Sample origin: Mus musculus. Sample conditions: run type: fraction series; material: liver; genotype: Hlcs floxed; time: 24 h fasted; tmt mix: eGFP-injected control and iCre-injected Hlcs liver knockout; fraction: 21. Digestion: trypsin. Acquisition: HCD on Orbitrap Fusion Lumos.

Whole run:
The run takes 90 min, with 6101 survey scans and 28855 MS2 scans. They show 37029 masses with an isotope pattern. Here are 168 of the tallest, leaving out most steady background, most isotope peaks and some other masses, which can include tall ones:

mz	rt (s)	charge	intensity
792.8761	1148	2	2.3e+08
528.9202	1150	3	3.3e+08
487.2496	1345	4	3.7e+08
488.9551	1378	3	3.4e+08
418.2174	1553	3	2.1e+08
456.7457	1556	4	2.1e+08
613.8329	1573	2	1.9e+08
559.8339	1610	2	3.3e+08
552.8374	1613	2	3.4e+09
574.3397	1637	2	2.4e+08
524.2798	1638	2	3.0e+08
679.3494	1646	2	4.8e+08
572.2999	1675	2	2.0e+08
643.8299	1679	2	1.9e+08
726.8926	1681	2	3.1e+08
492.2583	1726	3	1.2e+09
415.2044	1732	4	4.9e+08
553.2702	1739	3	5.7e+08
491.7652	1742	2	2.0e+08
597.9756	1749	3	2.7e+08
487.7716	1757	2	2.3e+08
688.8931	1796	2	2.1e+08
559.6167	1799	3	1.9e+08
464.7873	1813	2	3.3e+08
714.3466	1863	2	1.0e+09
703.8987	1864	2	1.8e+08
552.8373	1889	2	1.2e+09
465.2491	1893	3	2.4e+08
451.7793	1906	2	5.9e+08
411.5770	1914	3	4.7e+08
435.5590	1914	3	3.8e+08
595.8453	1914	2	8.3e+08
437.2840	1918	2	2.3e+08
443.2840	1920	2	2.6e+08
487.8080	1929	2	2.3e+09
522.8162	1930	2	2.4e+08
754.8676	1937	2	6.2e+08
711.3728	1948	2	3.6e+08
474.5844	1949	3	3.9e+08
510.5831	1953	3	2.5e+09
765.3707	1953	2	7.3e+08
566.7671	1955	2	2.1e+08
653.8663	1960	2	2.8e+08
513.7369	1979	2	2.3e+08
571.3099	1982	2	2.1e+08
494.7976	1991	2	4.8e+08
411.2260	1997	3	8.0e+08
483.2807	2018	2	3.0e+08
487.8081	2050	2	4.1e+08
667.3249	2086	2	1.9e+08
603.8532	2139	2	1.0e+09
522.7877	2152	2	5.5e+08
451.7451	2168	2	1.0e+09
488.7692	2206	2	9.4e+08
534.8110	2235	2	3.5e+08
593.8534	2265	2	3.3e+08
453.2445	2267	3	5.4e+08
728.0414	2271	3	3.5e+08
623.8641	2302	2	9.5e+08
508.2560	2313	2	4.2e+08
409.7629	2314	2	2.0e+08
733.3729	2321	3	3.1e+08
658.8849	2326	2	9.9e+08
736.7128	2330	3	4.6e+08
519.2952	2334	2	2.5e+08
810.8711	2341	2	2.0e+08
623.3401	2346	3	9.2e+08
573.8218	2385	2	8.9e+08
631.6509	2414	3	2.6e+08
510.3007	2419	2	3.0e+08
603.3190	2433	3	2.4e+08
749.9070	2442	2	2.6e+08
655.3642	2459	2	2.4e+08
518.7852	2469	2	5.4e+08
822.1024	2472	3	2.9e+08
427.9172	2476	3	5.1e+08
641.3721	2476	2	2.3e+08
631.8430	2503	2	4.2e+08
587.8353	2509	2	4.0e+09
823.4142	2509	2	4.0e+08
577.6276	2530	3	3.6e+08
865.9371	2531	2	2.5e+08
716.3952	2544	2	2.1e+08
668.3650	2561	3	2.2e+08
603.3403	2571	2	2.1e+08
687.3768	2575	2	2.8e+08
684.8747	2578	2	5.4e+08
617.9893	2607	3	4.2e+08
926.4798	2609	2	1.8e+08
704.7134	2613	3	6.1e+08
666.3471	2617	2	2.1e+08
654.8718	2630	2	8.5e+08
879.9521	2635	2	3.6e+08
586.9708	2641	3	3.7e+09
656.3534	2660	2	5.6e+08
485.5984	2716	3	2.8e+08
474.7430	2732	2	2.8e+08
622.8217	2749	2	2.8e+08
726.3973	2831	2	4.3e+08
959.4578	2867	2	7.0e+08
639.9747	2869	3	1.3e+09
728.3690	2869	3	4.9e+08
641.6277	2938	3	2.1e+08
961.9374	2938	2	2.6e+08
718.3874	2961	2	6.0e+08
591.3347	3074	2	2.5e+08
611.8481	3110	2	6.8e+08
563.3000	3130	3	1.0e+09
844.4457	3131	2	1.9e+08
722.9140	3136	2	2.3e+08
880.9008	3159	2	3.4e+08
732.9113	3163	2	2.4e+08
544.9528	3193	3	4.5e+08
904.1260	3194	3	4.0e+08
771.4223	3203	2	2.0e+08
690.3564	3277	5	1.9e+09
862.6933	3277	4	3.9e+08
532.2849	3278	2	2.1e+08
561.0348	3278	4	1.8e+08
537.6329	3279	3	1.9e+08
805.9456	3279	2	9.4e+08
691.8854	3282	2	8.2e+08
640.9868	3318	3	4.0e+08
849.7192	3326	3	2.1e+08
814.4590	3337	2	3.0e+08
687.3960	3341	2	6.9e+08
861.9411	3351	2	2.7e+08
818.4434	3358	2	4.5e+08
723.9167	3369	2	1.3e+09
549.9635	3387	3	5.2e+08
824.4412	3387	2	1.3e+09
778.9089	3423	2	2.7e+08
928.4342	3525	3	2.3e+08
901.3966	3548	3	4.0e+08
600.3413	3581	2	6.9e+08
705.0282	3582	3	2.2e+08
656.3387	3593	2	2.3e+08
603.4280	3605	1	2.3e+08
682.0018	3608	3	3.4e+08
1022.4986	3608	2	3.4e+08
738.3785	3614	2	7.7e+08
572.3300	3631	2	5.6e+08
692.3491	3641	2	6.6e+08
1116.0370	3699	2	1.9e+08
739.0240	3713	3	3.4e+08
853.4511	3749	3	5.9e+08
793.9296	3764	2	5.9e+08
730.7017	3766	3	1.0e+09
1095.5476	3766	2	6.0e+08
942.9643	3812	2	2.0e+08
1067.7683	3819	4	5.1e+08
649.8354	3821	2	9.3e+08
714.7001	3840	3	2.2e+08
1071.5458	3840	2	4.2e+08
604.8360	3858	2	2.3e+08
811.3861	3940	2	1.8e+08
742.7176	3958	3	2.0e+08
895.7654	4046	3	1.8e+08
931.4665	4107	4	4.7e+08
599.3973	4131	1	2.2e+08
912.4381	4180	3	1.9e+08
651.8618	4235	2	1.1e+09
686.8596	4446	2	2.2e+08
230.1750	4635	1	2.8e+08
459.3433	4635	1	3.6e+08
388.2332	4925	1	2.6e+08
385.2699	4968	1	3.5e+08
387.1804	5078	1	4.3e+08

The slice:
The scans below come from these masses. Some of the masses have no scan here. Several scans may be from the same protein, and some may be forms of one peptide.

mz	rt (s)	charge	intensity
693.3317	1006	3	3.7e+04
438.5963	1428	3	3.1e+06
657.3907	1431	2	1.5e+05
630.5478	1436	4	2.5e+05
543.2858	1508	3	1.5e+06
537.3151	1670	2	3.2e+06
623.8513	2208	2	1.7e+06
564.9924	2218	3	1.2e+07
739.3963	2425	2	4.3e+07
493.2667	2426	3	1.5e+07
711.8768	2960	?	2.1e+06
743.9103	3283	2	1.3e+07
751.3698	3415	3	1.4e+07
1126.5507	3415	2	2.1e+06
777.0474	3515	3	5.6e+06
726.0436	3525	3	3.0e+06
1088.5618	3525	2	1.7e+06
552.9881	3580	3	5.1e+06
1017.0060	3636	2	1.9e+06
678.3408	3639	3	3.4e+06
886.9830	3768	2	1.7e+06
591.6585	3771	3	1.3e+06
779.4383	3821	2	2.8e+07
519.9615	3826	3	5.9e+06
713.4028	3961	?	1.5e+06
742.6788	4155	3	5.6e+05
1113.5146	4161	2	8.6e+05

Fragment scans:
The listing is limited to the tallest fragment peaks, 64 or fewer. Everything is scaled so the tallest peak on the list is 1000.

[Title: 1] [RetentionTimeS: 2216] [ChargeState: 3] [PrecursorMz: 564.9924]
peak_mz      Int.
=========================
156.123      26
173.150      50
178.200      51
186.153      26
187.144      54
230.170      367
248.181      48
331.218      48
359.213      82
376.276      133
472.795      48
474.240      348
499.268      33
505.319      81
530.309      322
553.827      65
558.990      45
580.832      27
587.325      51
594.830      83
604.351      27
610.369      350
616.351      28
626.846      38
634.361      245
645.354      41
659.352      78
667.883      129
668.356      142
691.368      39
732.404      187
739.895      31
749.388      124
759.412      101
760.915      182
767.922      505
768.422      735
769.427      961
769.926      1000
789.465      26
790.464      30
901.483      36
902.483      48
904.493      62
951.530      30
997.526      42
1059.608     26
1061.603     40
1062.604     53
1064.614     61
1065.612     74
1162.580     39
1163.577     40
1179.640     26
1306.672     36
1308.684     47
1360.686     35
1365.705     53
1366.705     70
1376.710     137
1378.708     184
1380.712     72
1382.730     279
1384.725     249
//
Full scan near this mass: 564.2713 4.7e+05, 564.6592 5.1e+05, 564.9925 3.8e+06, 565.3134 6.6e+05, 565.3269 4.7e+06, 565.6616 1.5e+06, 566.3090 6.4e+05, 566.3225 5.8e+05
Marked peaks:
y1 +K[TMT6plex]: 376.28
y2 +E: 505.32
y3 +E: 634.36
y4 +D: 749.39
y5^2+ +K[TMT6plex]: 553.83
y6^2+ +I: 610.37
y7^2+ +D: 667.88
b1 +[TMT6plex]-E: 359.21
b2 +D: 474.24
b3 +I: 587.33
b4^2+ +K[TMT6plex]: 472.80
b5 +D: 1059.61
b5^2+: 530.31
b6^2+ +E: 594.83
b7^2+ +E: 659.35
y3-H2O: 616.35
a1: 331.22
p-H2O^3+: 558.99
intact tag: 230.17
Top candidate: [TMT6plex]-EDIK[TMT6plex]DEEK[TMT6plex], high, 99%

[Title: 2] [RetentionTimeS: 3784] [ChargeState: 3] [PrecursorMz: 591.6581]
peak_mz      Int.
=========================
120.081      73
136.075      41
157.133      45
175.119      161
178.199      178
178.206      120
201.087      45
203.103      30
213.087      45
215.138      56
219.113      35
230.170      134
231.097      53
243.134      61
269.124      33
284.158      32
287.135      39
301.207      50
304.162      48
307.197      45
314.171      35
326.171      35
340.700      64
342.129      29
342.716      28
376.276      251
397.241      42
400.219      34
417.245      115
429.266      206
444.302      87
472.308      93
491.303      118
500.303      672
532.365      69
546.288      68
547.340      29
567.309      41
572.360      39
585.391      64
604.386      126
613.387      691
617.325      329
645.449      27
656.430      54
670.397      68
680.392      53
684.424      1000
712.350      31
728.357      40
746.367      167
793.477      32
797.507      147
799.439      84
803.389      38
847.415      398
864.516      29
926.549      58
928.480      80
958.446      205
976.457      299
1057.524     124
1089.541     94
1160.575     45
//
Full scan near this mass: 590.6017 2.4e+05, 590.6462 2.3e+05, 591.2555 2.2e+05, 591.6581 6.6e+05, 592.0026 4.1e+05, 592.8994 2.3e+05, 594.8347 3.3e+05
Marked peaks:
y1 +R: 175.12
y2 +E: 304.16
y3 +L: 417.25
y4 +E: 546.29
y5 +A: 617.33
y6 +E: 746.37
y7 +T: 847.42
y8 +E: 976.46
y9 +I: 1089.54
y10 +A: 1160.58
b1 +[TMT6plex]-A: 301.21
b2 +Q: 429.27
b3 +A: 500.30
b4 +L: 613.39
b5 +A: 684.42
b6 +I: 797.51
b7 +E: 926.55
y2-NH3: 287.14
y3-NH3: 400.22
y6-H2O: 728.36
y8-H2O: 958.45
a3: 472.31
a4: 585.39
a5: 656.43
int EA: 201.09
int ET-CO: 203.10
int ET-H2O: 213.09
int IE-CO: 215.14
int ET: 231.10
int IE: 243.13
int AIE: 314.17
intact tag: 230.17
Top candidate: [TMT6plex]-AQALAIETEAELER, high, 99%

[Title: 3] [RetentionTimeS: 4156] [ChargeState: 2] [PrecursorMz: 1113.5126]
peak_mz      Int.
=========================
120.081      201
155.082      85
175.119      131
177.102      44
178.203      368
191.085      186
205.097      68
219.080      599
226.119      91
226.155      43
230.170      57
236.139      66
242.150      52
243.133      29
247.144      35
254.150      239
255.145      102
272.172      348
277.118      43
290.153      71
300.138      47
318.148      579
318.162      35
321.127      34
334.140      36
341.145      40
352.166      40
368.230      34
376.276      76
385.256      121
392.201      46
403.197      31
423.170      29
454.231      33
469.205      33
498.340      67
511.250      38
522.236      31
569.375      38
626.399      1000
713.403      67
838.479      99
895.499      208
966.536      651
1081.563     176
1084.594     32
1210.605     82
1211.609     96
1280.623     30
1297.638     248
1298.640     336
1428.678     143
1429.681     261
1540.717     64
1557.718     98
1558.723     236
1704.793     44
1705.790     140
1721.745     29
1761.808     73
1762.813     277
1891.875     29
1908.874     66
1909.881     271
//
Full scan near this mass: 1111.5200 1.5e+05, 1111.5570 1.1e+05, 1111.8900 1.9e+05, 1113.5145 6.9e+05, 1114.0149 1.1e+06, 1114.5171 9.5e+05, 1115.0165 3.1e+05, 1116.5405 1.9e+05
Marked peaks:
y1 +R: 175.12
y2 +P: 272.17
y3 +L: 385.26
y4 +L: 498.34
y5 +A: 569.38
y6 +G: 626.40
y8 +PD: 838.48
y9 +G: 895.50
y10 +A: 966.54
y11 +D: 1081.56
y12 +E: 1210.61
y13 +S: 1297.64
y14 +M: 1428.68
y15 +E: 1557.72
y16 +F: 1704.79
y17 +G: 1761.81
y18 +F: 1908.87
b2 +M[Oxidation]A: 219.08
b3 +V: 318.15
b5 +FG: 522.24
y2-NH3: 255.15
y3-NH3: 368.23
y13-NH3: 1280.62
b2-CH4SO: 155.08
b3-CH4SO: 254.15
b3-H2O: 300.14
a2: 191.09
a3: 290.15
int FG-CO: 177.10
int FG: 205.10
int AGP: 226.12
int GAL: 242.15
int VF: 247.14
int FE: 277.12
int GFE: 334.14
int DAGP: 341.15
int FGF: 352.17
int PDGAL: 454.23
imm F: 120.08
y12 M+1: 1211.61
y13 M+1: 1298.64
Top candidate: M[Oxidation]AVFGFEMSEDAGPDGALLPR, high, 99%

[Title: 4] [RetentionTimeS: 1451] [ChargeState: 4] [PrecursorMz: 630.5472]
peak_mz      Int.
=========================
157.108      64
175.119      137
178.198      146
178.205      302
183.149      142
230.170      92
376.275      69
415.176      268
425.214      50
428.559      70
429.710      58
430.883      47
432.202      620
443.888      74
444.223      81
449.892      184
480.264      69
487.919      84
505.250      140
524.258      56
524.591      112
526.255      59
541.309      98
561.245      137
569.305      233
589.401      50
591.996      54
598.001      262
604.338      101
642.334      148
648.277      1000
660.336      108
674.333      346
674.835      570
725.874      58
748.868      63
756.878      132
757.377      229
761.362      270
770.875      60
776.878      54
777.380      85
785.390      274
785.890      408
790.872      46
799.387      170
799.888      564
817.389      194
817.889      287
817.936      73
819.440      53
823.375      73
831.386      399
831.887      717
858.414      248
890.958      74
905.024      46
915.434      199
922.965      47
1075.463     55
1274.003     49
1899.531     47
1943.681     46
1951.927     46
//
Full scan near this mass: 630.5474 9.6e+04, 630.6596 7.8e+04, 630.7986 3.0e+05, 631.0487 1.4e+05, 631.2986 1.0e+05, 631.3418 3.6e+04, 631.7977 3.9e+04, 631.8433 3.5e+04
Marked peaks:
y1 +R: 175.12
y3 +PC[Carbamidomethyl]: 432.20
y4 +E: 561.25
y5 +S: 648.28
y6 +I: 761.36
y7 +P: 858.41
y7^2+: 429.71
y8 +G: 915.43
y9 +C[Carbamidomethyl]: 1075.46
b5: 569.31
b8^2+ +PHR: 480.26
b11^3+ +PM[Oxidation]S: 430.88
b12^2+ +G: 674.33
b12^3+: 449.89
b15^2+ +PC[Carbamidomethyl]G: 831.39
y1-H2O: 157.11
y3-NH3: 415.18
a5: 541.31
b12^2+ M+1: 674.84
b15^2+ M+1: 831.89
Top candidate: RPVSEPHRPM[Oxidation]SGPC[Carbamidomethyl]GPISEPC[Carbamidomethyl]R, fairly high, 95%

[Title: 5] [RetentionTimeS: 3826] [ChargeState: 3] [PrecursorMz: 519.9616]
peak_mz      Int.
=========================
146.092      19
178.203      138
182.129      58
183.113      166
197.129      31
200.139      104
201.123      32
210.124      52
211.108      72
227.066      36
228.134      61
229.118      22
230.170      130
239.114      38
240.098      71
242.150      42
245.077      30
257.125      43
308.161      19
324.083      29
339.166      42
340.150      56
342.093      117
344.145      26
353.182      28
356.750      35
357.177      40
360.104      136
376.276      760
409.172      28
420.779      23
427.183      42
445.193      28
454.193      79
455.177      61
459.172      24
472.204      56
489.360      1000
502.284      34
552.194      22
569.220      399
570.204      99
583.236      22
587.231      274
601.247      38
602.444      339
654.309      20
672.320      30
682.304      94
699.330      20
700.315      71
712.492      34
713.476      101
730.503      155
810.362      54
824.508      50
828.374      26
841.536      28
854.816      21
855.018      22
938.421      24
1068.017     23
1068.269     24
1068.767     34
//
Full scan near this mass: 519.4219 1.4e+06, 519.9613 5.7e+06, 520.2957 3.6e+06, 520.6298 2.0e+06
Marked peaks:
y1 +K[TMT6plex]: 376.28
y2 +L: 489.36
y3 +L: 602.44
y4 +Q: 730.50
b2 +QV: 228.13
b3 +E: 357.18
b4 +D: 472.20
b5 +D: 587.23
b6 +I: 700.32
b7 +Q: 828.37
y4-H2O: 712.49
y4-NH3: 713.48
y5-NH3: 841.54
b2-H2O: 210.12
b2-NH3: 211.11
b3-H2O: 339.17
b3-NH3: 340.15
b4-H2O: 454.19
b4-NH3: 455.18
b5-H2O: 569.22
b5-NH3: 570.20
b6-H2O: 682.30
b7-H2O: 810.36
b8-H2O: 938.42
a2: 200.14
a6: 672.32
int VE-CO: 201.12
int ED-H2O: 227.07
int VE: 229.12
int IQ: 242.15
int ED: 245.08
int QQ: 257.13
int EDD-H2O: 342.09
int VED: 344.15
int EDD: 360.10
int VEDD: 459.17
intact tag: 230.17
Top candidate: QVEDDIQQLLK[TMT6plex], high, 99%

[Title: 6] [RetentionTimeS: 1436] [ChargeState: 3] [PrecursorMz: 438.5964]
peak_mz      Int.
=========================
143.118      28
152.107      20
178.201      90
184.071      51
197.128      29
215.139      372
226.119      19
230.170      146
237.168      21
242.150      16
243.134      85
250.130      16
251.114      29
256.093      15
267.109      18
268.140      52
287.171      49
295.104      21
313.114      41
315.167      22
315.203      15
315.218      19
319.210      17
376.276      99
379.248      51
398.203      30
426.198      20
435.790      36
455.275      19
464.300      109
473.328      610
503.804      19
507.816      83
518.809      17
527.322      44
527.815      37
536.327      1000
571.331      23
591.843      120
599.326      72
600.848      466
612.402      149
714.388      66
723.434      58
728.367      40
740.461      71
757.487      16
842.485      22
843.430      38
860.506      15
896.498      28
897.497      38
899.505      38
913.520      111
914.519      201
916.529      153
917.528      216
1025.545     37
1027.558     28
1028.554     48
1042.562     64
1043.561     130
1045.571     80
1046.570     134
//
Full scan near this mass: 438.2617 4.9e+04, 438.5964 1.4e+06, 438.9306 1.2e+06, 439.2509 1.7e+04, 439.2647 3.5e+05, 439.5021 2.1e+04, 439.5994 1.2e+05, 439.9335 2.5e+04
Marked peaks:
y1 +K[TMT6plex]: 376.28
y2 +P: 473.33
y2^2+: 237.17
y3^2+ +R: 315.22
y4 +Q: 757.49
y4^2+: 379.25
y5^2+ +L: 435.79
y6^2+ +G: 464.30
y7^2+ +S: 507.82
y8^2+ +G: 536.33
y9^2+ +E: 600.85
b2 +LE: 243.13
y3-NH3: 612.40
y4-NH3: 740.46
y8-H2O^2+: 527.32
y8-NH3^2+: 527.82
y9-H2O^2+: 591.84
b5-H2O: 426.20
a2: 215.14
int LQ: 242.15
int GSGL: 315.17
int GLQR: 455.28
intact tag: 230.17
Top candidate: LEGSGLQRPK[TMT6plex], high, 99%

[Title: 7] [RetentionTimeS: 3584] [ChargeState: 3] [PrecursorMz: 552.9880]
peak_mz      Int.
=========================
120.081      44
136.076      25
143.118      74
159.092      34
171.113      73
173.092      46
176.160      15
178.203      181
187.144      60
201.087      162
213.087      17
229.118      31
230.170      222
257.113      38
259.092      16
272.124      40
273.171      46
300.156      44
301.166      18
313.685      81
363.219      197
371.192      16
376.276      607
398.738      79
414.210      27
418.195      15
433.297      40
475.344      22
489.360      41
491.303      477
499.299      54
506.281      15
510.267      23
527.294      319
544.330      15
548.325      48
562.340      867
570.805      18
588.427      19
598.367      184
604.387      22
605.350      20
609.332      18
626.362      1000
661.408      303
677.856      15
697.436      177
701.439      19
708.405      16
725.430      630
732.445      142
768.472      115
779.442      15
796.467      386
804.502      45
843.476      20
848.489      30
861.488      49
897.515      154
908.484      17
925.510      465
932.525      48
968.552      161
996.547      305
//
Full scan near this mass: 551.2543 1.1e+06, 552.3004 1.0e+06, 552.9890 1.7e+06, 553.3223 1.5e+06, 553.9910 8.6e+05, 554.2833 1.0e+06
Marked peaks:
y1 +K[TMT6plex]: 376.28
y2 +D: 491.30
y3 +A: 562.34
y4 +V: 661.41
y5 +A: 732.45
y6 +E: 861.49
y7 +A: 932.53
b4: 414.21
b5 +L: 527.29
b6 +V: 626.36
b6^2+: 313.69
b7 +V: 725.43
b7^2+: 363.22
b8 +A: 796.47
b8^2+: 398.74
b9 +E: 925.51
b10 +A: 996.55
y3-H2O: 544.33
y6-H2O: 843.48
b5-NH3: 510.27
b6-NH3: 609.33
b7-NH3: 708.41
b8-NH3: 779.44
b9-NH3: 908.48
a5: 499.30
a6: 598.37
a7: 697.44
a8: 768.47
a9: 897.52
a10: 968.55
int VA-CO: 143.12
int VA: 171.11
int AE-CO: 173.09
int AE: 201.09
int AEA: 272.12
int VAE: 300.16
int DAAL: 371.19
intact tag: 230.17
Top candidate: RDAALVVAEAVADK[TMT6plex], high, 99%

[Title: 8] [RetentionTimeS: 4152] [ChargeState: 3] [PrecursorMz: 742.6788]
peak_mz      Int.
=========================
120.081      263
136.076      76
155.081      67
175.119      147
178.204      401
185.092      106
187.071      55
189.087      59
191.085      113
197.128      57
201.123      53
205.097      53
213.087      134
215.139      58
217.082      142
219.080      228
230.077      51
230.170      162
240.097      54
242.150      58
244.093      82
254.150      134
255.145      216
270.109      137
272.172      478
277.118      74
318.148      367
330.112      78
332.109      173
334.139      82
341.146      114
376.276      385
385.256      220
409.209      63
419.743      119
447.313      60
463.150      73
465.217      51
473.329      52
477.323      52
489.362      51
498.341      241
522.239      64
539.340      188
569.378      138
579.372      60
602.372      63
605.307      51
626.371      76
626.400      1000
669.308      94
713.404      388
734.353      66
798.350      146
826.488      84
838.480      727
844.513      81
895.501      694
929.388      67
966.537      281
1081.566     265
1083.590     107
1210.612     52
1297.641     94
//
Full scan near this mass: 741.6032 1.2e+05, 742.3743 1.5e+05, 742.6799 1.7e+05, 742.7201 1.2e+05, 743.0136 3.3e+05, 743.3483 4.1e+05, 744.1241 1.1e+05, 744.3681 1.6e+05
Same neutral mass as scan 3, at another charge and at about the same time. The peaks in common include that scan's y5, y6, y8, y9, y10, y11, y12 and y13.
Marked peaks:
y1 +R: 175.12
y2 +P: 272.17
y3 +L: 385.26
y4 +L: 498.34
y5 +A: 569.38
y6 +G: 626.40
y8 +PD: 838.48
y8^2+: 419.74
y9 +G: 895.50
y10 +A: 966.54
y11 +D: 1081.57
y12 +E: 1210.61
y13 +S: 1297.64
b2 +M[Oxidation]A: 219.08
b3 +V: 318.15
b4 +F: 465.22
b5 +G: 522.24
b6 +F: 669.31
b7 +E: 798.35
b8 +M: 929.39
y2-NH3: 255.15
b2-CH4SO: 155.08
b3-CH4SO: 254.15
b6-CH4SO: 605.31
b7-CH4SO: 734.35
a2: 191.09
int PD-CO: 185.09
int DA: 187.07
int SE-CO: 189.09
int FG: 205.10
int PD: 213.09
int SE: 217.08
int GAL: 242.15
int DAG: 244.09
int GPD: 270.11
int FE: 277.12
int SED: 332.11
int GFE: 334.14
int DAGP: 341.15
int MSED: 463.15
imm F: 120.08
Top candidate: M[Oxidation]AVFGFEMSEDAGPDGALLPR, high, 99%

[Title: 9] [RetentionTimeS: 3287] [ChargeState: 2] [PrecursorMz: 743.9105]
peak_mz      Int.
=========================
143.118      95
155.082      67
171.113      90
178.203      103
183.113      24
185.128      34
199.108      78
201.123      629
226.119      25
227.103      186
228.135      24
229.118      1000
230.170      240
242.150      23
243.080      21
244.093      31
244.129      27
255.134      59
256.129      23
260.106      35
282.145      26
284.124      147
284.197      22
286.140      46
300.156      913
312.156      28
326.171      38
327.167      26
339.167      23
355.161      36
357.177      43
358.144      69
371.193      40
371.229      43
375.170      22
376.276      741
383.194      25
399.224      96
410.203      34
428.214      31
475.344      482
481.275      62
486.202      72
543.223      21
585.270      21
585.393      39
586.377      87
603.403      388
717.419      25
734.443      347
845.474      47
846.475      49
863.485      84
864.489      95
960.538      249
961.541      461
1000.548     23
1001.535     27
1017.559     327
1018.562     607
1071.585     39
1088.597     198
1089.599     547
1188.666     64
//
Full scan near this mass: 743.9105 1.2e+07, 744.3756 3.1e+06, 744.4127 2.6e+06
Marked peaks:
y1 +K[TMT6plex]: 376.28
y2 +V: 475.34
y3 +Q: 603.40
y4 +M: 734.44
y5 +E: 863.49
y6 +P: 960.54
y7 +G: 1017.56
y8 +A: 1088.60
b2 +DL: 229.12
b3 +A: 300.16
b4 +V: 399.22
y3-H2O: 585.39
y3-NH3: 586.38
y4-NH3: 717.42
y5-H2O: 845.47
b3-H2O: 282.15
a2: 201.12
a4: 371.23
int AV-CO: 143.12
int GP: 155.08
int AV: 171.11
int LA: 185.13
int PE-CO: 199.11
int AGP: 226.12
int PE: 227.10
int QV: 228.14
int AVA: 242.15
int MQ: 260.11
int GPE: 284.12
int LAV: 284.20
int AGPE: 355.16
int PEM: 358.14
int PEMQ: 486.20
int PEMQV: 585.27
intact tag: 230.17
y5-H2O M+1: 846.48
Top candidate: DLAVAGPEMQVK[TMT6plex], high, 99%

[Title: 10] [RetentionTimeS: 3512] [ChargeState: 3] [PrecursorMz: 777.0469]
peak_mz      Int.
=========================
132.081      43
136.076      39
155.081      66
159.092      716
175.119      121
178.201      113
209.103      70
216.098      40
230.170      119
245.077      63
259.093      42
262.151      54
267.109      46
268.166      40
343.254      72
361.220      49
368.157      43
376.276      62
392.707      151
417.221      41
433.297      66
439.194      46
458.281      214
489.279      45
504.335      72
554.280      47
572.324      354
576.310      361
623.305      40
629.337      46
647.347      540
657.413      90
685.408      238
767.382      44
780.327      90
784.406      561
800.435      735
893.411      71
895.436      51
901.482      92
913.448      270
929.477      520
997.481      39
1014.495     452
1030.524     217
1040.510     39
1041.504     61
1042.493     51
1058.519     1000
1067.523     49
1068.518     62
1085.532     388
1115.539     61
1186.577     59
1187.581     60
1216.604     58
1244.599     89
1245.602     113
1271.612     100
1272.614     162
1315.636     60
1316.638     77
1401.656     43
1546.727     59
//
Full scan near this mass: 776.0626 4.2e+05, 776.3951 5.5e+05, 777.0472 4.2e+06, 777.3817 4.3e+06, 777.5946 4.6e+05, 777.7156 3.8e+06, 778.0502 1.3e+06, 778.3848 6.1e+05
Marked peaks:
y1 +R: 175.12
y2 +S: 262.15
y3 +V: 361.22
y4 +Q: 489.28
y5 +S: 576.31
y6 +A: 647.35
y7 +H: 784.41
y7^2+: 392.71
y8 +E: 913.45
y9 +T: 1014.50
y10 +A: 1085.53
y11 +W: 1271.61
b1 +[TMT6plex]-L: 343.25
b2 +D: 458.28
b3 +N: 572.32
b4 +L: 685.41
b5 +D: 800.44
b6 +E: 929.48
b7 +E: 1058.52
b8 +W: 1244.60
b9 +A: 1315.64
y6-H2O: 629.34
y7-NH3: 767.38
y8-H2O: 895.44
y10-H2O: 1067.52
b7-H2O: 1040.51
a4: 657.41
a6: 901.48
a7: 1030.52
a8: 1216.60
int HA: 209.10
int SQ: 216.10
int DE: 245.08
int EE: 259.09
int EH: 267.11
int TEH: 368.16
int ATEH: 439.19
imm W: 159.09
intact tag: 230.17
y10-H2O M+1: 1068.52
b8 M+1: 1245.60
b9 M+1: 1316.64
Top candidate: [TMT6plex]-LDNLDEEWATEHASQVSR, high, 99%

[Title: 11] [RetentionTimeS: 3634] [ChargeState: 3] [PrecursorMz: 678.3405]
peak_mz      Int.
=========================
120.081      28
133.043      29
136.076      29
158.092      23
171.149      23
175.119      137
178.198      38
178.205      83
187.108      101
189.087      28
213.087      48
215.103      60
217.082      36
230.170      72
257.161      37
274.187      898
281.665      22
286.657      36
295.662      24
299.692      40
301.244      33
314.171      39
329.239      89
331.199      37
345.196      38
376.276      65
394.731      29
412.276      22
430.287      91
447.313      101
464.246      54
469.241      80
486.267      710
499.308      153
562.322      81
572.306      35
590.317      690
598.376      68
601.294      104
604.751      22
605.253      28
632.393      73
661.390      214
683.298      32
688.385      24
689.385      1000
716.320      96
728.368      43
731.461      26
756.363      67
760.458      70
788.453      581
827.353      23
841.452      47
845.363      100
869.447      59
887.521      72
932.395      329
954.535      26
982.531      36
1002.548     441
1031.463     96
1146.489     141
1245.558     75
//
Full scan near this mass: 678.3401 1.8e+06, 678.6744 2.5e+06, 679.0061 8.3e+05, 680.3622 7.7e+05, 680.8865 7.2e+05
Marked peaks:
y1 +R: 175.12
y2 +V: 274.19
y4 +PD: 486.27
y5 +D: 601.29
y6 +D: 716.32
y7 +E: 845.36
y8 +S: 932.40
y9 +V: 1031.46
y10 +D: 1146.49
y11 +V: 1245.56
b1 +[TMT6plex]-V: 329.24
b2 +T: 430.29
b3 +C[Carbamidomethyl]: 590.32
b4 +V: 689.39
b5 +V: 788.45
b6 +V: 887.52
b7 +D: 1002.55
y1-NH3: 158.09
y2-NH3: 257.16
y4-NH3: 469.24
y7-H2O: 827.35
b2-H2O: 412.28
b3-H2O: 572.31
a1: 301.24
a3: 562.32
a4: 661.39
a5: 760.46
int VS: 187.11
int SE-CO: 189.09
int DP: 213.09
int VD: 215.10
int SE: 217.08
int VVD: 314.17
imm C(cam): 133.04
intact tag: 230.17
Top candidate: [TMT6plex]-VTC[Carbamidomethyl]VVVDVSEDDPDVR, high, 99%

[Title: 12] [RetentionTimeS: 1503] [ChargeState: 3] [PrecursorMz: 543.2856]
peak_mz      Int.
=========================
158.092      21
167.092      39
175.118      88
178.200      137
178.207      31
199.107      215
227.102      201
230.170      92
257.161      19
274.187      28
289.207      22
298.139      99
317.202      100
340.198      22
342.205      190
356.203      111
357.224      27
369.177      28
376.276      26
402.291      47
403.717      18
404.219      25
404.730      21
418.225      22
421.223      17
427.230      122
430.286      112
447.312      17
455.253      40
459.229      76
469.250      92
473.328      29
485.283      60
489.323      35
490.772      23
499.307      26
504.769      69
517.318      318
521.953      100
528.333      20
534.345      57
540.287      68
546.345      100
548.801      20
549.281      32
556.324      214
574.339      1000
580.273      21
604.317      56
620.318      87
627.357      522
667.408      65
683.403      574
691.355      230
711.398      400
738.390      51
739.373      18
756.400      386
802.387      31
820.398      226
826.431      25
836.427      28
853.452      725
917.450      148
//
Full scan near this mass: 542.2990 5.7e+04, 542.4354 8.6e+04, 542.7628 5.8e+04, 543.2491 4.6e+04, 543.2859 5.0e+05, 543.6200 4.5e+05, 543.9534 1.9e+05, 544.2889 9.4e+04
Marked peaks:
y1 +R: 175.12
y2 +V: 274.19
y3 +M[Oxidation]: 421.22
y4 +Q: 549.28
y5 +A: 620.32
y6 +A: 691.36
y7 +E: 820.40
y8 +P: 917.45
y8^2+: 459.23
b1 +[TMT6plex]-S: 317.20
b2 +L: 430.29
b3 +S: 517.32
b4 +G: 574.34
b5 +H: 711.40
b5^2+: 356.20
b6^2+ +P: 404.73
b7^2+ +E: 469.25
b8^2+ +A: 504.77
b9^2+ +A: 540.29
b10^2+ +Q: 604.32
y1-NH3: 158.09
y2-NH3: 257.16
y3-CH4SO: 357.22
y4-CH4SO: 485.28
y6-CH4SO: 627.36
y7-CH4SO: 756.40
y7-H2O: 802.39
y8-CH4SO: 853.45
y8-CH4SO^2+: 427.23
b3-H2O: 499.31
b4-H2O: 556.32
a1: 289.21
a2: 402.29
a3: 489.32
a4: 546.35
a5: 683.40
p-CH4SO^3+: 521.95
int PE-CO: 199.11
int PE: 227.10
int PEA: 298.14
int PEAA: 369.18
intact tag: 230.17
Top candidate: [TMT6plex]-SLSGHPEAAQM[Oxidation]VR, high, 99%

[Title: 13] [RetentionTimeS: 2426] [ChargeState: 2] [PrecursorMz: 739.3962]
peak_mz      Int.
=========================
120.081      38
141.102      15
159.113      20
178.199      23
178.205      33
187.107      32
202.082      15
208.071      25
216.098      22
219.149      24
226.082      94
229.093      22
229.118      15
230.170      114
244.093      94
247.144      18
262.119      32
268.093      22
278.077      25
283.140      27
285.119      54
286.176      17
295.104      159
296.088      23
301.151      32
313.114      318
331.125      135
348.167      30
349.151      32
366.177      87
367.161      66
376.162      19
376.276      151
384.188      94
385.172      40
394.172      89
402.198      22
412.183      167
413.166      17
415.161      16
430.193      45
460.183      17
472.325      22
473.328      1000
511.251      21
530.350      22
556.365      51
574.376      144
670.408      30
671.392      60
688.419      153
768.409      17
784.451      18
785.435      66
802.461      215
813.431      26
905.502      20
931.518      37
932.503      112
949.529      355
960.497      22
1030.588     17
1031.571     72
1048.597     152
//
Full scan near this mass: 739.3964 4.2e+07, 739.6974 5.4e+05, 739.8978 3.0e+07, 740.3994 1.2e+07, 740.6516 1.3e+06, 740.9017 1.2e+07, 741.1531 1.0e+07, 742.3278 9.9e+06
Marked peaks:
y1 +K[TMT6plex]: 376.28
y2 +P: 473.33
y3 +T: 574.38
y4 +N: 688.42
y5 +N: 802.46
y6 +F: 949.53
y7 +V: 1048.60
b2 +EN: 244.09
b3 +S: 331.13
b4 +V: 430.19
y3-H2O: 556.37
y4-H2O: 670.41
y4-NH3: 671.39
y5-H2O: 784.45
y5-NH3: 785.44
y6-H2O: 931.52
y6-NH3: 932.50
y7-H2O: 1030.59
y7-NH3: 1031.57
b2-H2O: 226.08
b3-H2O: 313.11
b4-H2O: 412.18
b4-NH3: 413.17
b5-H2O: 511.25
a2: 216.10
a4: 402.20
int SV-CO: 159.11
int SV: 187.11
int NS: 202.08
int VF-CO: 219.15
int NN: 229.09
int VF: 247.14
int FN: 262.12
int NSV-H2O: 283.14
int SVV: 286.18
int NSV: 301.15
int FNN: 376.16
imm F: 120.08
intact tag: 230.17
Top candidate: ENSVVFNNTPK[TMT6plex], high, 99%

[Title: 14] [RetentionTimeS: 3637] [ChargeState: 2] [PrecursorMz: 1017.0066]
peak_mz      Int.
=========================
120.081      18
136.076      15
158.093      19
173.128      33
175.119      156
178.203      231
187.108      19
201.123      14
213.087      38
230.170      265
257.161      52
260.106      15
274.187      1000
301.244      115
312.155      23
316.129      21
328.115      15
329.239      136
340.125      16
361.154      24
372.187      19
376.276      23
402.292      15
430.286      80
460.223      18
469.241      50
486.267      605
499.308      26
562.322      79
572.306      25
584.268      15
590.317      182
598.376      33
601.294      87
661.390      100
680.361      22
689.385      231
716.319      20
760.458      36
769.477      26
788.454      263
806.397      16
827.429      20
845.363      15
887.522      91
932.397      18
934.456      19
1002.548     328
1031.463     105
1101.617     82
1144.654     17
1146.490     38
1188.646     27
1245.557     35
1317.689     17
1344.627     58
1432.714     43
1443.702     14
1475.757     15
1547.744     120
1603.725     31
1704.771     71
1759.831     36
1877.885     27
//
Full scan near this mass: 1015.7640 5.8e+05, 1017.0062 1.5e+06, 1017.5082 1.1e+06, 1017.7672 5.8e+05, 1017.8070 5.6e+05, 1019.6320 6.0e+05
Same neutral mass as scan 11, at another charge and at about the same time. The peaks in common include scan 11's y4, y5, y6, y7, y8, y9, y10 and y11.
Marked peaks:
y1 +R: 175.12
y2 +V: 274.19
y4 +PD: 486.27
y5 +D: 601.29
y6 +D: 716.32
y7 +E: 845.36
y8 +S: 932.40
y9 +V: 1031.46
y10 +D: 1146.49
y11 +V: 1245.56
y12 +V: 1344.63
y13 +V: 1443.70
y14 +C[Carbamidomethyl]: 1603.73
y15 +T: 1704.77
b1 +[TMT6plex]-V: 329.24
b2 +T: 430.29
b3 +C[Carbamidomethyl]: 590.32
b4 +V: 689.39
b5 +V: 788.45
b6 +V: 887.52
b7 +D: 1002.55
b8 +V: 1101.62
b9 +S: 1188.65
b10 +E: 1317.69
b11 +D: 1432.71
b12 +D: 1547.74
b14 +PD: 1759.83
y1-NH3: 158.09
y2-NH3: 257.16
y3-NH3: 372.19
y4-NH3: 469.24
y5-NH3: 584.27
b3-H2O: 572.31
a1: 301.24
a2: 402.29
a3: 562.32
a4: 661.39
a5: 760.46
int VS: 187.11
int DP: 213.09
int C[Carbamidomethyl]V: 260.11
int PDV: 312.16
int DDP: 328.12
int TC[Carbamidomethyl]V: 361.15
int TC[Carbamidomethyl]VV: 460.22
intact tag: 230.17
Top candidate: [TMT6plex]-VTC[Carbamidomethyl]VVVDVSEDDPDVR, high, 99%

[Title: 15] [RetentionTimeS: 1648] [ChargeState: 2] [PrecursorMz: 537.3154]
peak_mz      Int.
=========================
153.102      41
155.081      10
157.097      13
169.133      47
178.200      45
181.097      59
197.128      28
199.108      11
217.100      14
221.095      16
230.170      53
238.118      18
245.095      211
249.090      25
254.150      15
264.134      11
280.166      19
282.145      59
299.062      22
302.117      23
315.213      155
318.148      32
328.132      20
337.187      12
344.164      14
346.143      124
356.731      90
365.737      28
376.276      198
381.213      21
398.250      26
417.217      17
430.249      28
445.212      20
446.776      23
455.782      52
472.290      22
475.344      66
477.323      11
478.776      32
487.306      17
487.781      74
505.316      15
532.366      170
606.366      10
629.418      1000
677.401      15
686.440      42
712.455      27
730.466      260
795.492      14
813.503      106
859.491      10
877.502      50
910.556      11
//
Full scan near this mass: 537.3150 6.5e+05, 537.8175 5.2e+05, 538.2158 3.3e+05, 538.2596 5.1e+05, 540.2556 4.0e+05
Marked peaks:
y1 +K[TMT6plex]: 376.28
y2 +V: 475.34
y3 +G: 532.37
y4 +P: 629.42
y4^2+: 315.21
y5 +T: 730.47
y5^2+: 365.74
y6 +M[Oxidation]: 877.50
y7^2+ +P: 487.78
b2 +VP: 197.13
b3 +M[Oxidation]: 344.16
b4 +T: 445.21
y5-H2O: 712.46
y5-H2O^2+: 356.73
y6-CH4SO: 813.50
y6-H2O: 859.49
y6-H2O^2+: 430.25
y7-CH4SO: 910.56
y7-CH4SO^2+: 455.78
y7-H2O^2+: 478.78
b3-CH4SO: 280.17
b4-CH4SO: 381.21
a2: 169.13
a4: 417.22
p-CH4SO^2+: 505.32
int PG: 155.08
int GV: 157.10
int TP-H2O: 181.10
int TP: 199.11
int PM[Oxidation]-CO: 217.10
int M[Oxidation]T-CO: 221.10
int PM[Oxidation]: 245.10
int M[Oxidation]T: 249.09
int PGV: 254.15
int PM[Oxidation]T-H2O: 328.13
int PM[Oxidation]T: 346.14
intact tag: 230.17
Top candidate: VPM[Oxidation]TPGVK[TMT6plex], high, 99%

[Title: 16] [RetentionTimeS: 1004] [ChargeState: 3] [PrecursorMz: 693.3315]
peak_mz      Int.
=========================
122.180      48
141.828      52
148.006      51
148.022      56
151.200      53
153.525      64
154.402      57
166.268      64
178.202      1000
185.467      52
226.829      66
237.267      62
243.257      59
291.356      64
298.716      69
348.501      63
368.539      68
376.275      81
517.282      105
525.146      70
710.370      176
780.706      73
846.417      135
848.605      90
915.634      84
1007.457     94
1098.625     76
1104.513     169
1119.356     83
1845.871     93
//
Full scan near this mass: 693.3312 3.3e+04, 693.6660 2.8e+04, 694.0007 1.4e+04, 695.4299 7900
Marked peaks:
y1 +K[TMT6plex]: 376.28
y4 +SSC[Carbamidomethyl]: 710.37
y6 +C[Carbamidomethyl]H: 1007.46
y7 +P: 1104.51
b3 +[TMT6plex]-DAT: 517.28
b6 +SQN: 846.42
Top candidate: [TMT6plex]-DATSQNQPC[Carbamidomethyl]HSSC[Carbamidomethyl]K[TMT6plex], fairly high, 90%

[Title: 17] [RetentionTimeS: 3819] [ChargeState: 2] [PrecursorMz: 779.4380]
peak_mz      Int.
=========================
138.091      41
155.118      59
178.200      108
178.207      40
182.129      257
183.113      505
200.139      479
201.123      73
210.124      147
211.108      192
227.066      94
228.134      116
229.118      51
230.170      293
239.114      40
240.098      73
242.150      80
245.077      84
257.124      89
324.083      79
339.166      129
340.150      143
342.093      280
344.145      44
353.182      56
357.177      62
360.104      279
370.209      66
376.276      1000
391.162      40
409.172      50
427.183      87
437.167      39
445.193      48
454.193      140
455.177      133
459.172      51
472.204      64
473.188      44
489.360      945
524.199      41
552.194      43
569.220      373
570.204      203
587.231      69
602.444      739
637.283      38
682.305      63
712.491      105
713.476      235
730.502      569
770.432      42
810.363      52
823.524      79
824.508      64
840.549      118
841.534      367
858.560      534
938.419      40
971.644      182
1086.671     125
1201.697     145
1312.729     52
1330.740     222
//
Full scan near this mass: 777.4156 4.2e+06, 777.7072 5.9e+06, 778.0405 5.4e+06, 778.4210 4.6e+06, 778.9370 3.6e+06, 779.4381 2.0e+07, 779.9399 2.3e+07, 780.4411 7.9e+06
The same neutral mass as scan 5, at another charge and at about the same time. The peaks in common include scan 5's b2, b3, b4, b5, y1, y2, y3 and y4.
Marked peaks:
y1 +K[TMT6plex]: 376.28
y2 +L: 489.36
y3 +L: 602.44
y4 +Q: 730.50
y5 +Q: 858.56
y6 +I: 971.64
y7 +D: 1086.67
y8 +D: 1201.70
y9 +E: 1330.74
b2 +QV: 228.13
b3 +E: 357.18
b4 +D: 472.20
b5 +D: 587.23
y4-H2O: 712.49
y4-NH3: 713.48
y5-NH3: 841.53
y9-H2O: 1312.73
b2-H2O: 210.12
b2-NH3: 211.11
b3-H2O: 339.17
b3-NH3: 340.15
b4-H2O: 454.19
b4-NH3: 455.18
b5-H2O: 569.22
b5-NH3: 570.20
b6-H2O: 682.31
b7-H2O: 810.36
b8-H2O: 938.42
a2: 200.14
p-H2O^2+: 770.43
int VE-CO: 201.12
int ED-H2O: 227.07
int VE: 229.12
int IQ: 242.15
int ED: 245.08
int QQ: 257.12
int EDD-H2O: 342.09
int VED: 344.15
int EDD: 360.10
int IQQ: 370.21
int VEDD: 459.17
int EDDI: 473.19
intact tag: 230.17
Top candidate: QVEDDIQQLLK[TMT6plex], high, 99%

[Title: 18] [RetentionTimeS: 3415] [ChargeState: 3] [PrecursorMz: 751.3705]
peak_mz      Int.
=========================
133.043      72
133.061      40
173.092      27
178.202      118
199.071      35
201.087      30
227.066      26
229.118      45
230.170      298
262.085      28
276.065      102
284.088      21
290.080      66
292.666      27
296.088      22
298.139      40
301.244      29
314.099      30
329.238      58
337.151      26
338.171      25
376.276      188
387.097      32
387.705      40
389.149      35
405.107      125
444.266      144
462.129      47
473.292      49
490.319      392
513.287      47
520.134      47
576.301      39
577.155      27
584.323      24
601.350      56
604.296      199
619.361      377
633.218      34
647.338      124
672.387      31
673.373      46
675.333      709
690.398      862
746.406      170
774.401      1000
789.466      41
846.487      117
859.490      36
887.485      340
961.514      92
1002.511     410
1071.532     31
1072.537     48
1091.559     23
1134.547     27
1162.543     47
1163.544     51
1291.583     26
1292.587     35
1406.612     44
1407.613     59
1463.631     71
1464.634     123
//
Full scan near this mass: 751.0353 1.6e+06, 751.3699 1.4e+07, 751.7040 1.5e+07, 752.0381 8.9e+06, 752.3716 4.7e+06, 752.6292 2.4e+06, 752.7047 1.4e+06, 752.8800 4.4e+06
Marked peaks:
y1 +K[TMT6plex]: 376.28
y2 +N: 490.32
y3 +E: 619.36
y4 +A: 690.40
y5 +V: 789.47
y6 +G: 846.49
y7 +D: 961.51
b1 +[TMT6plex]-V: 329.24
b2 +D: 444.27
b3 +C[Carbamidomethyl]: 604.30
b4 +A: 675.33
b5 +V: 774.40
b6 +L: 887.49
b7 +D: 1002.51
b8 +C[Carbamidomethyl]: 1162.54
b9 +E: 1291.58
b10 +D: 1406.61
b11 +G: 1463.63
y2-NH3: 473.29
y3-H2O: 601.35
y4-H2O: 672.39
y4-NH3: 673.37
y8-H2O: 1072.54
a1: 301.24
a3: 576.30
a4: 647.34
a5: 746.41
a6: 859.49
a8: 1134.55
int AE-CO: 173.09
int AE: 201.09
int LD: 229.12
int C[Carbamidomethyl]E-CO: 262.09
int DC[Carbamidomethyl]: 276.07
int C[Carbamidomethyl]E: 290.08
int DC[Carbamidomethyl]E-H2O: 387.10
int LDC[Carbamidomethyl]: 389.15
int DC[Carbamidomethyl]E: 405.11
int C[Carbamidomethyl]EDG: 462.13
int DC[Carbamidomethyl]ED: 520.13
imm C(cam): 133.04
intact tag: 230.17
b8 M+1: 1163.54
b9 M+1: 1292.59
b10 M+1: 1407.61
b11 M+1: 1464.63
Top candidate: [TMT6plex]-VDC[Carbamidomethyl]AVLDC[Carbamidomethyl]EDGVAENK[TMT6plex], high, 99%

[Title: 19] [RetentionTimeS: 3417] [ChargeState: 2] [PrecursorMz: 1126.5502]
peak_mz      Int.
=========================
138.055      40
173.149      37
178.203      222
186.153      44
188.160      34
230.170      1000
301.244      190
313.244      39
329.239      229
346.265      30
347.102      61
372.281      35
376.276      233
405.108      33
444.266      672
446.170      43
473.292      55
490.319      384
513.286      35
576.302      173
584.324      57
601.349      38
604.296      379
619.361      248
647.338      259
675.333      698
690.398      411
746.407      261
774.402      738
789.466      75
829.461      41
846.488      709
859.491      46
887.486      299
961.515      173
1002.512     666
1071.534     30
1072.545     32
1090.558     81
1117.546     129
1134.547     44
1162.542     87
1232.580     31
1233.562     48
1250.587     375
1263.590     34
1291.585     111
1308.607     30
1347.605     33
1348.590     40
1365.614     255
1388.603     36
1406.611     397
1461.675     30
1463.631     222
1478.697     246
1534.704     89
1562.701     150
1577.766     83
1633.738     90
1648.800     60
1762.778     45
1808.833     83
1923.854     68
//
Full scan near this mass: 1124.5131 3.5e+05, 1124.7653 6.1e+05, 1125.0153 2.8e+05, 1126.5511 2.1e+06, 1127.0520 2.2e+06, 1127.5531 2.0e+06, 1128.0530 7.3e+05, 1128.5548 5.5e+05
Same neutral mass as scan 18, in a different charge state and at about the same time. Recurring here: that scan's b11, y1, y2, y3, y4, y5, y6 and y7.
Marked peaks:
y1 +K[TMT6plex]: 376.28
y2 +N: 490.32
y3 +E: 619.36
y4 +A: 690.40
y5 +V: 789.47
y6 +G: 846.49
y7 +D: 961.52
y8 +E: 1090.56
y9 +C[Carbamidomethyl]: 1250.59
y10 +D: 1365.61
y11 +L: 1478.70
y12 +V: 1577.77
y13 +A: 1648.80
y14 +C[Carbamidomethyl]: 1808.83
y15 +D: 1923.85
b1 +[TMT6plex]-V: 329.24
b2 +D: 444.27
b3 +C[Carbamidomethyl]: 604.30
b4 +A: 675.33
b5 +V: 774.40
b6 +L: 887.49
b7 +D: 1002.51
b8 +C[Carbamidomethyl]: 1162.54
b9 +E: 1291.59
b10 +D: 1406.61
b11 +G: 1463.63
b12 +V: 1562.70
b13 +A: 1633.74
b14 +E: 1762.78
y2-NH3: 473.29
y3-H2O: 601.35
y6-NH3: 829.46
y8-H2O: 1072.55
y9-H2O: 1232.58
y9-NH3: 1233.56
y10-H2O: 1347.61
y10-NH3: 1348.59
y11-NH3: 1461.68
b10-H2O: 1388.60
a1: 301.24
a3: 576.30
a4: 647.34
a5: 746.41
a6: 859.49
a8: 1134.55
a9: 1263.59
a12: 1534.70
p-H2O^2+: 1117.55
int DC[Carbamidomethyl]A: 347.10
int DC[Carbamidomethyl]E: 405.11
int DC[Carbamidomethyl]AV: 446.17
intact tag: 230.17
Top candidate: [TMT6plex]-VDC[Carbamidomethyl]AVLDC[Carbamidomethyl]EDGVAENK[TMT6plex], high, 99%

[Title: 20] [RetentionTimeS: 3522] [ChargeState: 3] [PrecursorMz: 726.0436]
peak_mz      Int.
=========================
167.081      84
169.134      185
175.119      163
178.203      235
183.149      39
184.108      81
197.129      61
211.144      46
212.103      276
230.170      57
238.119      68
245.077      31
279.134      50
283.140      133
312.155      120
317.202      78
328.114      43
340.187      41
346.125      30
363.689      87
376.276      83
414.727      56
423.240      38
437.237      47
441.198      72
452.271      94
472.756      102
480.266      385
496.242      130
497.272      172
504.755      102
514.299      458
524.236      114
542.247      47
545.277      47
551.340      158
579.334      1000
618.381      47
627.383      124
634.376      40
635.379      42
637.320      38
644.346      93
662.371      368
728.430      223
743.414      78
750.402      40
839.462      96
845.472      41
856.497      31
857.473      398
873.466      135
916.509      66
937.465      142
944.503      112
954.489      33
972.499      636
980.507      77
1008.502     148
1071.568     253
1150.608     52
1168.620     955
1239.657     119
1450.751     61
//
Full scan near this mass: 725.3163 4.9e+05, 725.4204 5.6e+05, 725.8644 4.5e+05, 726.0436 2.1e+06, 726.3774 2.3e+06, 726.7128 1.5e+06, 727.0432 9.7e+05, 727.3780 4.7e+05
Marked peaks:
y1 +R: 175.12
y4 +PLE: 514.30
y5 +I: 627.38
y6 +T: 728.43
y7 +E: 857.47
y8 +D: 972.50
y9 +V: 1071.57
y10 +P: 1168.62
y11 +A: 1239.66
y13 +PN: 1450.75
b1 +[TMT6plex]-S: 317.20
b2 +Y: 480.27
b3 +V: 579.33
b6 +M[Oxidation]PN: 937.47
b7 +A: 1008.50
y4-NH3: 497.27
y7-H2O: 839.46
y8-H2O: 954.49
y10-H2O: 1150.61
b4-CH4SO: 662.37
b6-CH4SO: 873.47
b7-CH4SO: 944.50
a2: 452.27
a3: 551.34
a7: 980.51
int PV-CO: 169.13
int IP-CO: 183.15
int PN-CO: 184.11
int PV: 197.13
int IP: 211.14
int PN: 212.10
int DE: 245.08
int PNA: 283.14
int PVD: 312.16
int DET-H2O: 328.11
int PLE: 340.19
int DET: 346.13
int PVDE: 441.20
int PVDET: 542.25
intact tag: 230.17
Top candidate: [TMT6plex]-SYVM[Oxidation]PNAPVDETIPLER, high, 99%

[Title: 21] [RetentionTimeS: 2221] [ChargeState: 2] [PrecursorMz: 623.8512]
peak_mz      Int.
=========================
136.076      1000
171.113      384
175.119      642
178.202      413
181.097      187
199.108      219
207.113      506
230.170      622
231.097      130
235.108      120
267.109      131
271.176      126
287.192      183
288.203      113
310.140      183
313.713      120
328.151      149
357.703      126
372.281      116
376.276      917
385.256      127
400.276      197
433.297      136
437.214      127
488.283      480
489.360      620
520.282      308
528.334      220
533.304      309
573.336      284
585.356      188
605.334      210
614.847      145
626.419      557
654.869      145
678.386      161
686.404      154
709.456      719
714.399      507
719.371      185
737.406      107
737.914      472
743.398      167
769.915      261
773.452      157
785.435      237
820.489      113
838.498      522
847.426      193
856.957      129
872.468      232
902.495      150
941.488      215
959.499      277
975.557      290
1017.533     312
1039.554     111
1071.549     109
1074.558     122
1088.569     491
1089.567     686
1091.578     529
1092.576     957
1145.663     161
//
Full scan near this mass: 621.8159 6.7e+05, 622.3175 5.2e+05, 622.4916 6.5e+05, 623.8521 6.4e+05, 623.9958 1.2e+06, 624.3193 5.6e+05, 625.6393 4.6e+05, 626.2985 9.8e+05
Marked peaks:
y1 +R: 175.12
y2 +L: 288.20
y5 +ASS: 533.30
y7 +GE: 719.37
y8 +Q: 847.43
b1 +[TMT6plex]-G: 287.19
b2 +L: 400.28
b3 +Q: 528.33
b4 +G: 585.36
b5 +E: 714.40
b6 +A: 785.44
b7 +S: 872.47
b8 +S: 959.50
y2-NH3: 271.18
b8-H2O: 941.49
a2: 372.28
a5: 686.40
p-H2O^2+: 614.85
intact tag: 230.17
Top candidate: [TMT6plex]-GLQGEASSLR, high, 99%

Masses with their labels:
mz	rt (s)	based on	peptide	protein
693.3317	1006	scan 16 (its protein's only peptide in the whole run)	[TMT6plex]-DATSQNQPC[Carbamidomethyl]HSSC[Carbamidomethyl]K[TMT6plex]	Pcsk5 (rests on one peptide)
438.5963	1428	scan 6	LEGSGLQRPK[TMT6plex]	Tgm1
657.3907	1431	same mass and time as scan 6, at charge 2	LEGSGLQRPK[TMT6plex]	Tgm1
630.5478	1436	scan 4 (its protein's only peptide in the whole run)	RPVSEPHRPM[Oxidation]SGPC[Carbamidomethyl]GPISEPC[Carbamidomethyl]R	Helz2 (rests on one peptide)
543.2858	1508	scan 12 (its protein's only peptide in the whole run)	[TMT6plex]-SLSGHPEAAQM[Oxidation]VR	Ckap5 (rests on one peptide)
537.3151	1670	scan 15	VPM[Oxidation]TPGVK[TMT6plex]	Atp2a2
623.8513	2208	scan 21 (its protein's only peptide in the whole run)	[TMT6plex]-GLQGEASSLR	Hk3 (rests on one peptide)
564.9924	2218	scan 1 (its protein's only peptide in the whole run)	[TMT6plex]-EDIK[TMT6plex]DEEK[TMT6plex]	C5 (rests on one peptide)
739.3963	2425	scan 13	ENSVVFNNTPK[TMT6plex]	Fmo1
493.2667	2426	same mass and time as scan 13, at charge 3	ENSVVFNNTPK[TMT6plex]	Fmo1
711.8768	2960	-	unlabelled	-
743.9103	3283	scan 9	DLAVAGPEMQVK[TMT6plex]	Mvp
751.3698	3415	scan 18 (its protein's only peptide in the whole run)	[TMT6plex]-VDC[Carbamidomethyl]AVLDC[Carbamidomethyl]EDGVAENK[TMT6plex]	Clybl (rests on one peptide)
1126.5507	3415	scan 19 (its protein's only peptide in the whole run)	[TMT6plex]-VDC[Carbamidomethyl]AVLDC[Carbamidomethyl]EDGVAENK[TMT6plex]	Clybl (rests on one peptide)
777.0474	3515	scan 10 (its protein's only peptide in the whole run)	[TMT6plex]-LDNLDEEWATEHASQVSR	Odr4 (rests on one peptide)
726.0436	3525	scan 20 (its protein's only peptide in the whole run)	[TMT6plex]-SYVM[Oxidation]PNAPVDETIPLER	Endog (rests on one peptide)
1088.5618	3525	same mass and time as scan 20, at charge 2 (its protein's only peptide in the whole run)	[TMT6plex]-SYVM[Oxidation]PNAPVDETIPLER	Endog (rests on one peptide)
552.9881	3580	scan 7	RDAALVVAEAVADK[TMT6plex]	Rangap1
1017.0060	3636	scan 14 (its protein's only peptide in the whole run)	[TMT6plex]-VTC[Carbamidomethyl]VVVDVSEDDPDVR	MAb 110 heavy chain (A0A0F7QZE4) (rests on one peptide)
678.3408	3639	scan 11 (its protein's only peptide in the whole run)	[TMT6plex]-VTC[Carbamidomethyl]VVVDVSEDDPDVR	MAb 110 heavy chain (A0A0F7QZE4) (rests on one peptide)
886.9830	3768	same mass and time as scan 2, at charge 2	[TMT6plex]-AQALAIETEAELER	Mvp
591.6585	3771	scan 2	[TMT6plex]-AQALAIETEAELER	Mvp
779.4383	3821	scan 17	QVEDDIQQLLK[TMT6plex]	Psmc2
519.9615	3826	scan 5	QVEDDIQQLLK[TMT6plex]	Psmc2
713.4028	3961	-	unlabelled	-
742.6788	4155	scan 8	M[Oxidation]AVFGFEMSEDAGPDGALLPR	Mvp
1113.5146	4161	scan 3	M[Oxidation]AVFGFEMSEDAGPDGALLPR	Mvp

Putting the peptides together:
- Scans 2, 3, 8 and 9: 3 peptides of Major vault protein (Mvp, Q9EQK5). These scans cover residues 601-621, 748-761 and 809-820 of its 861 residues.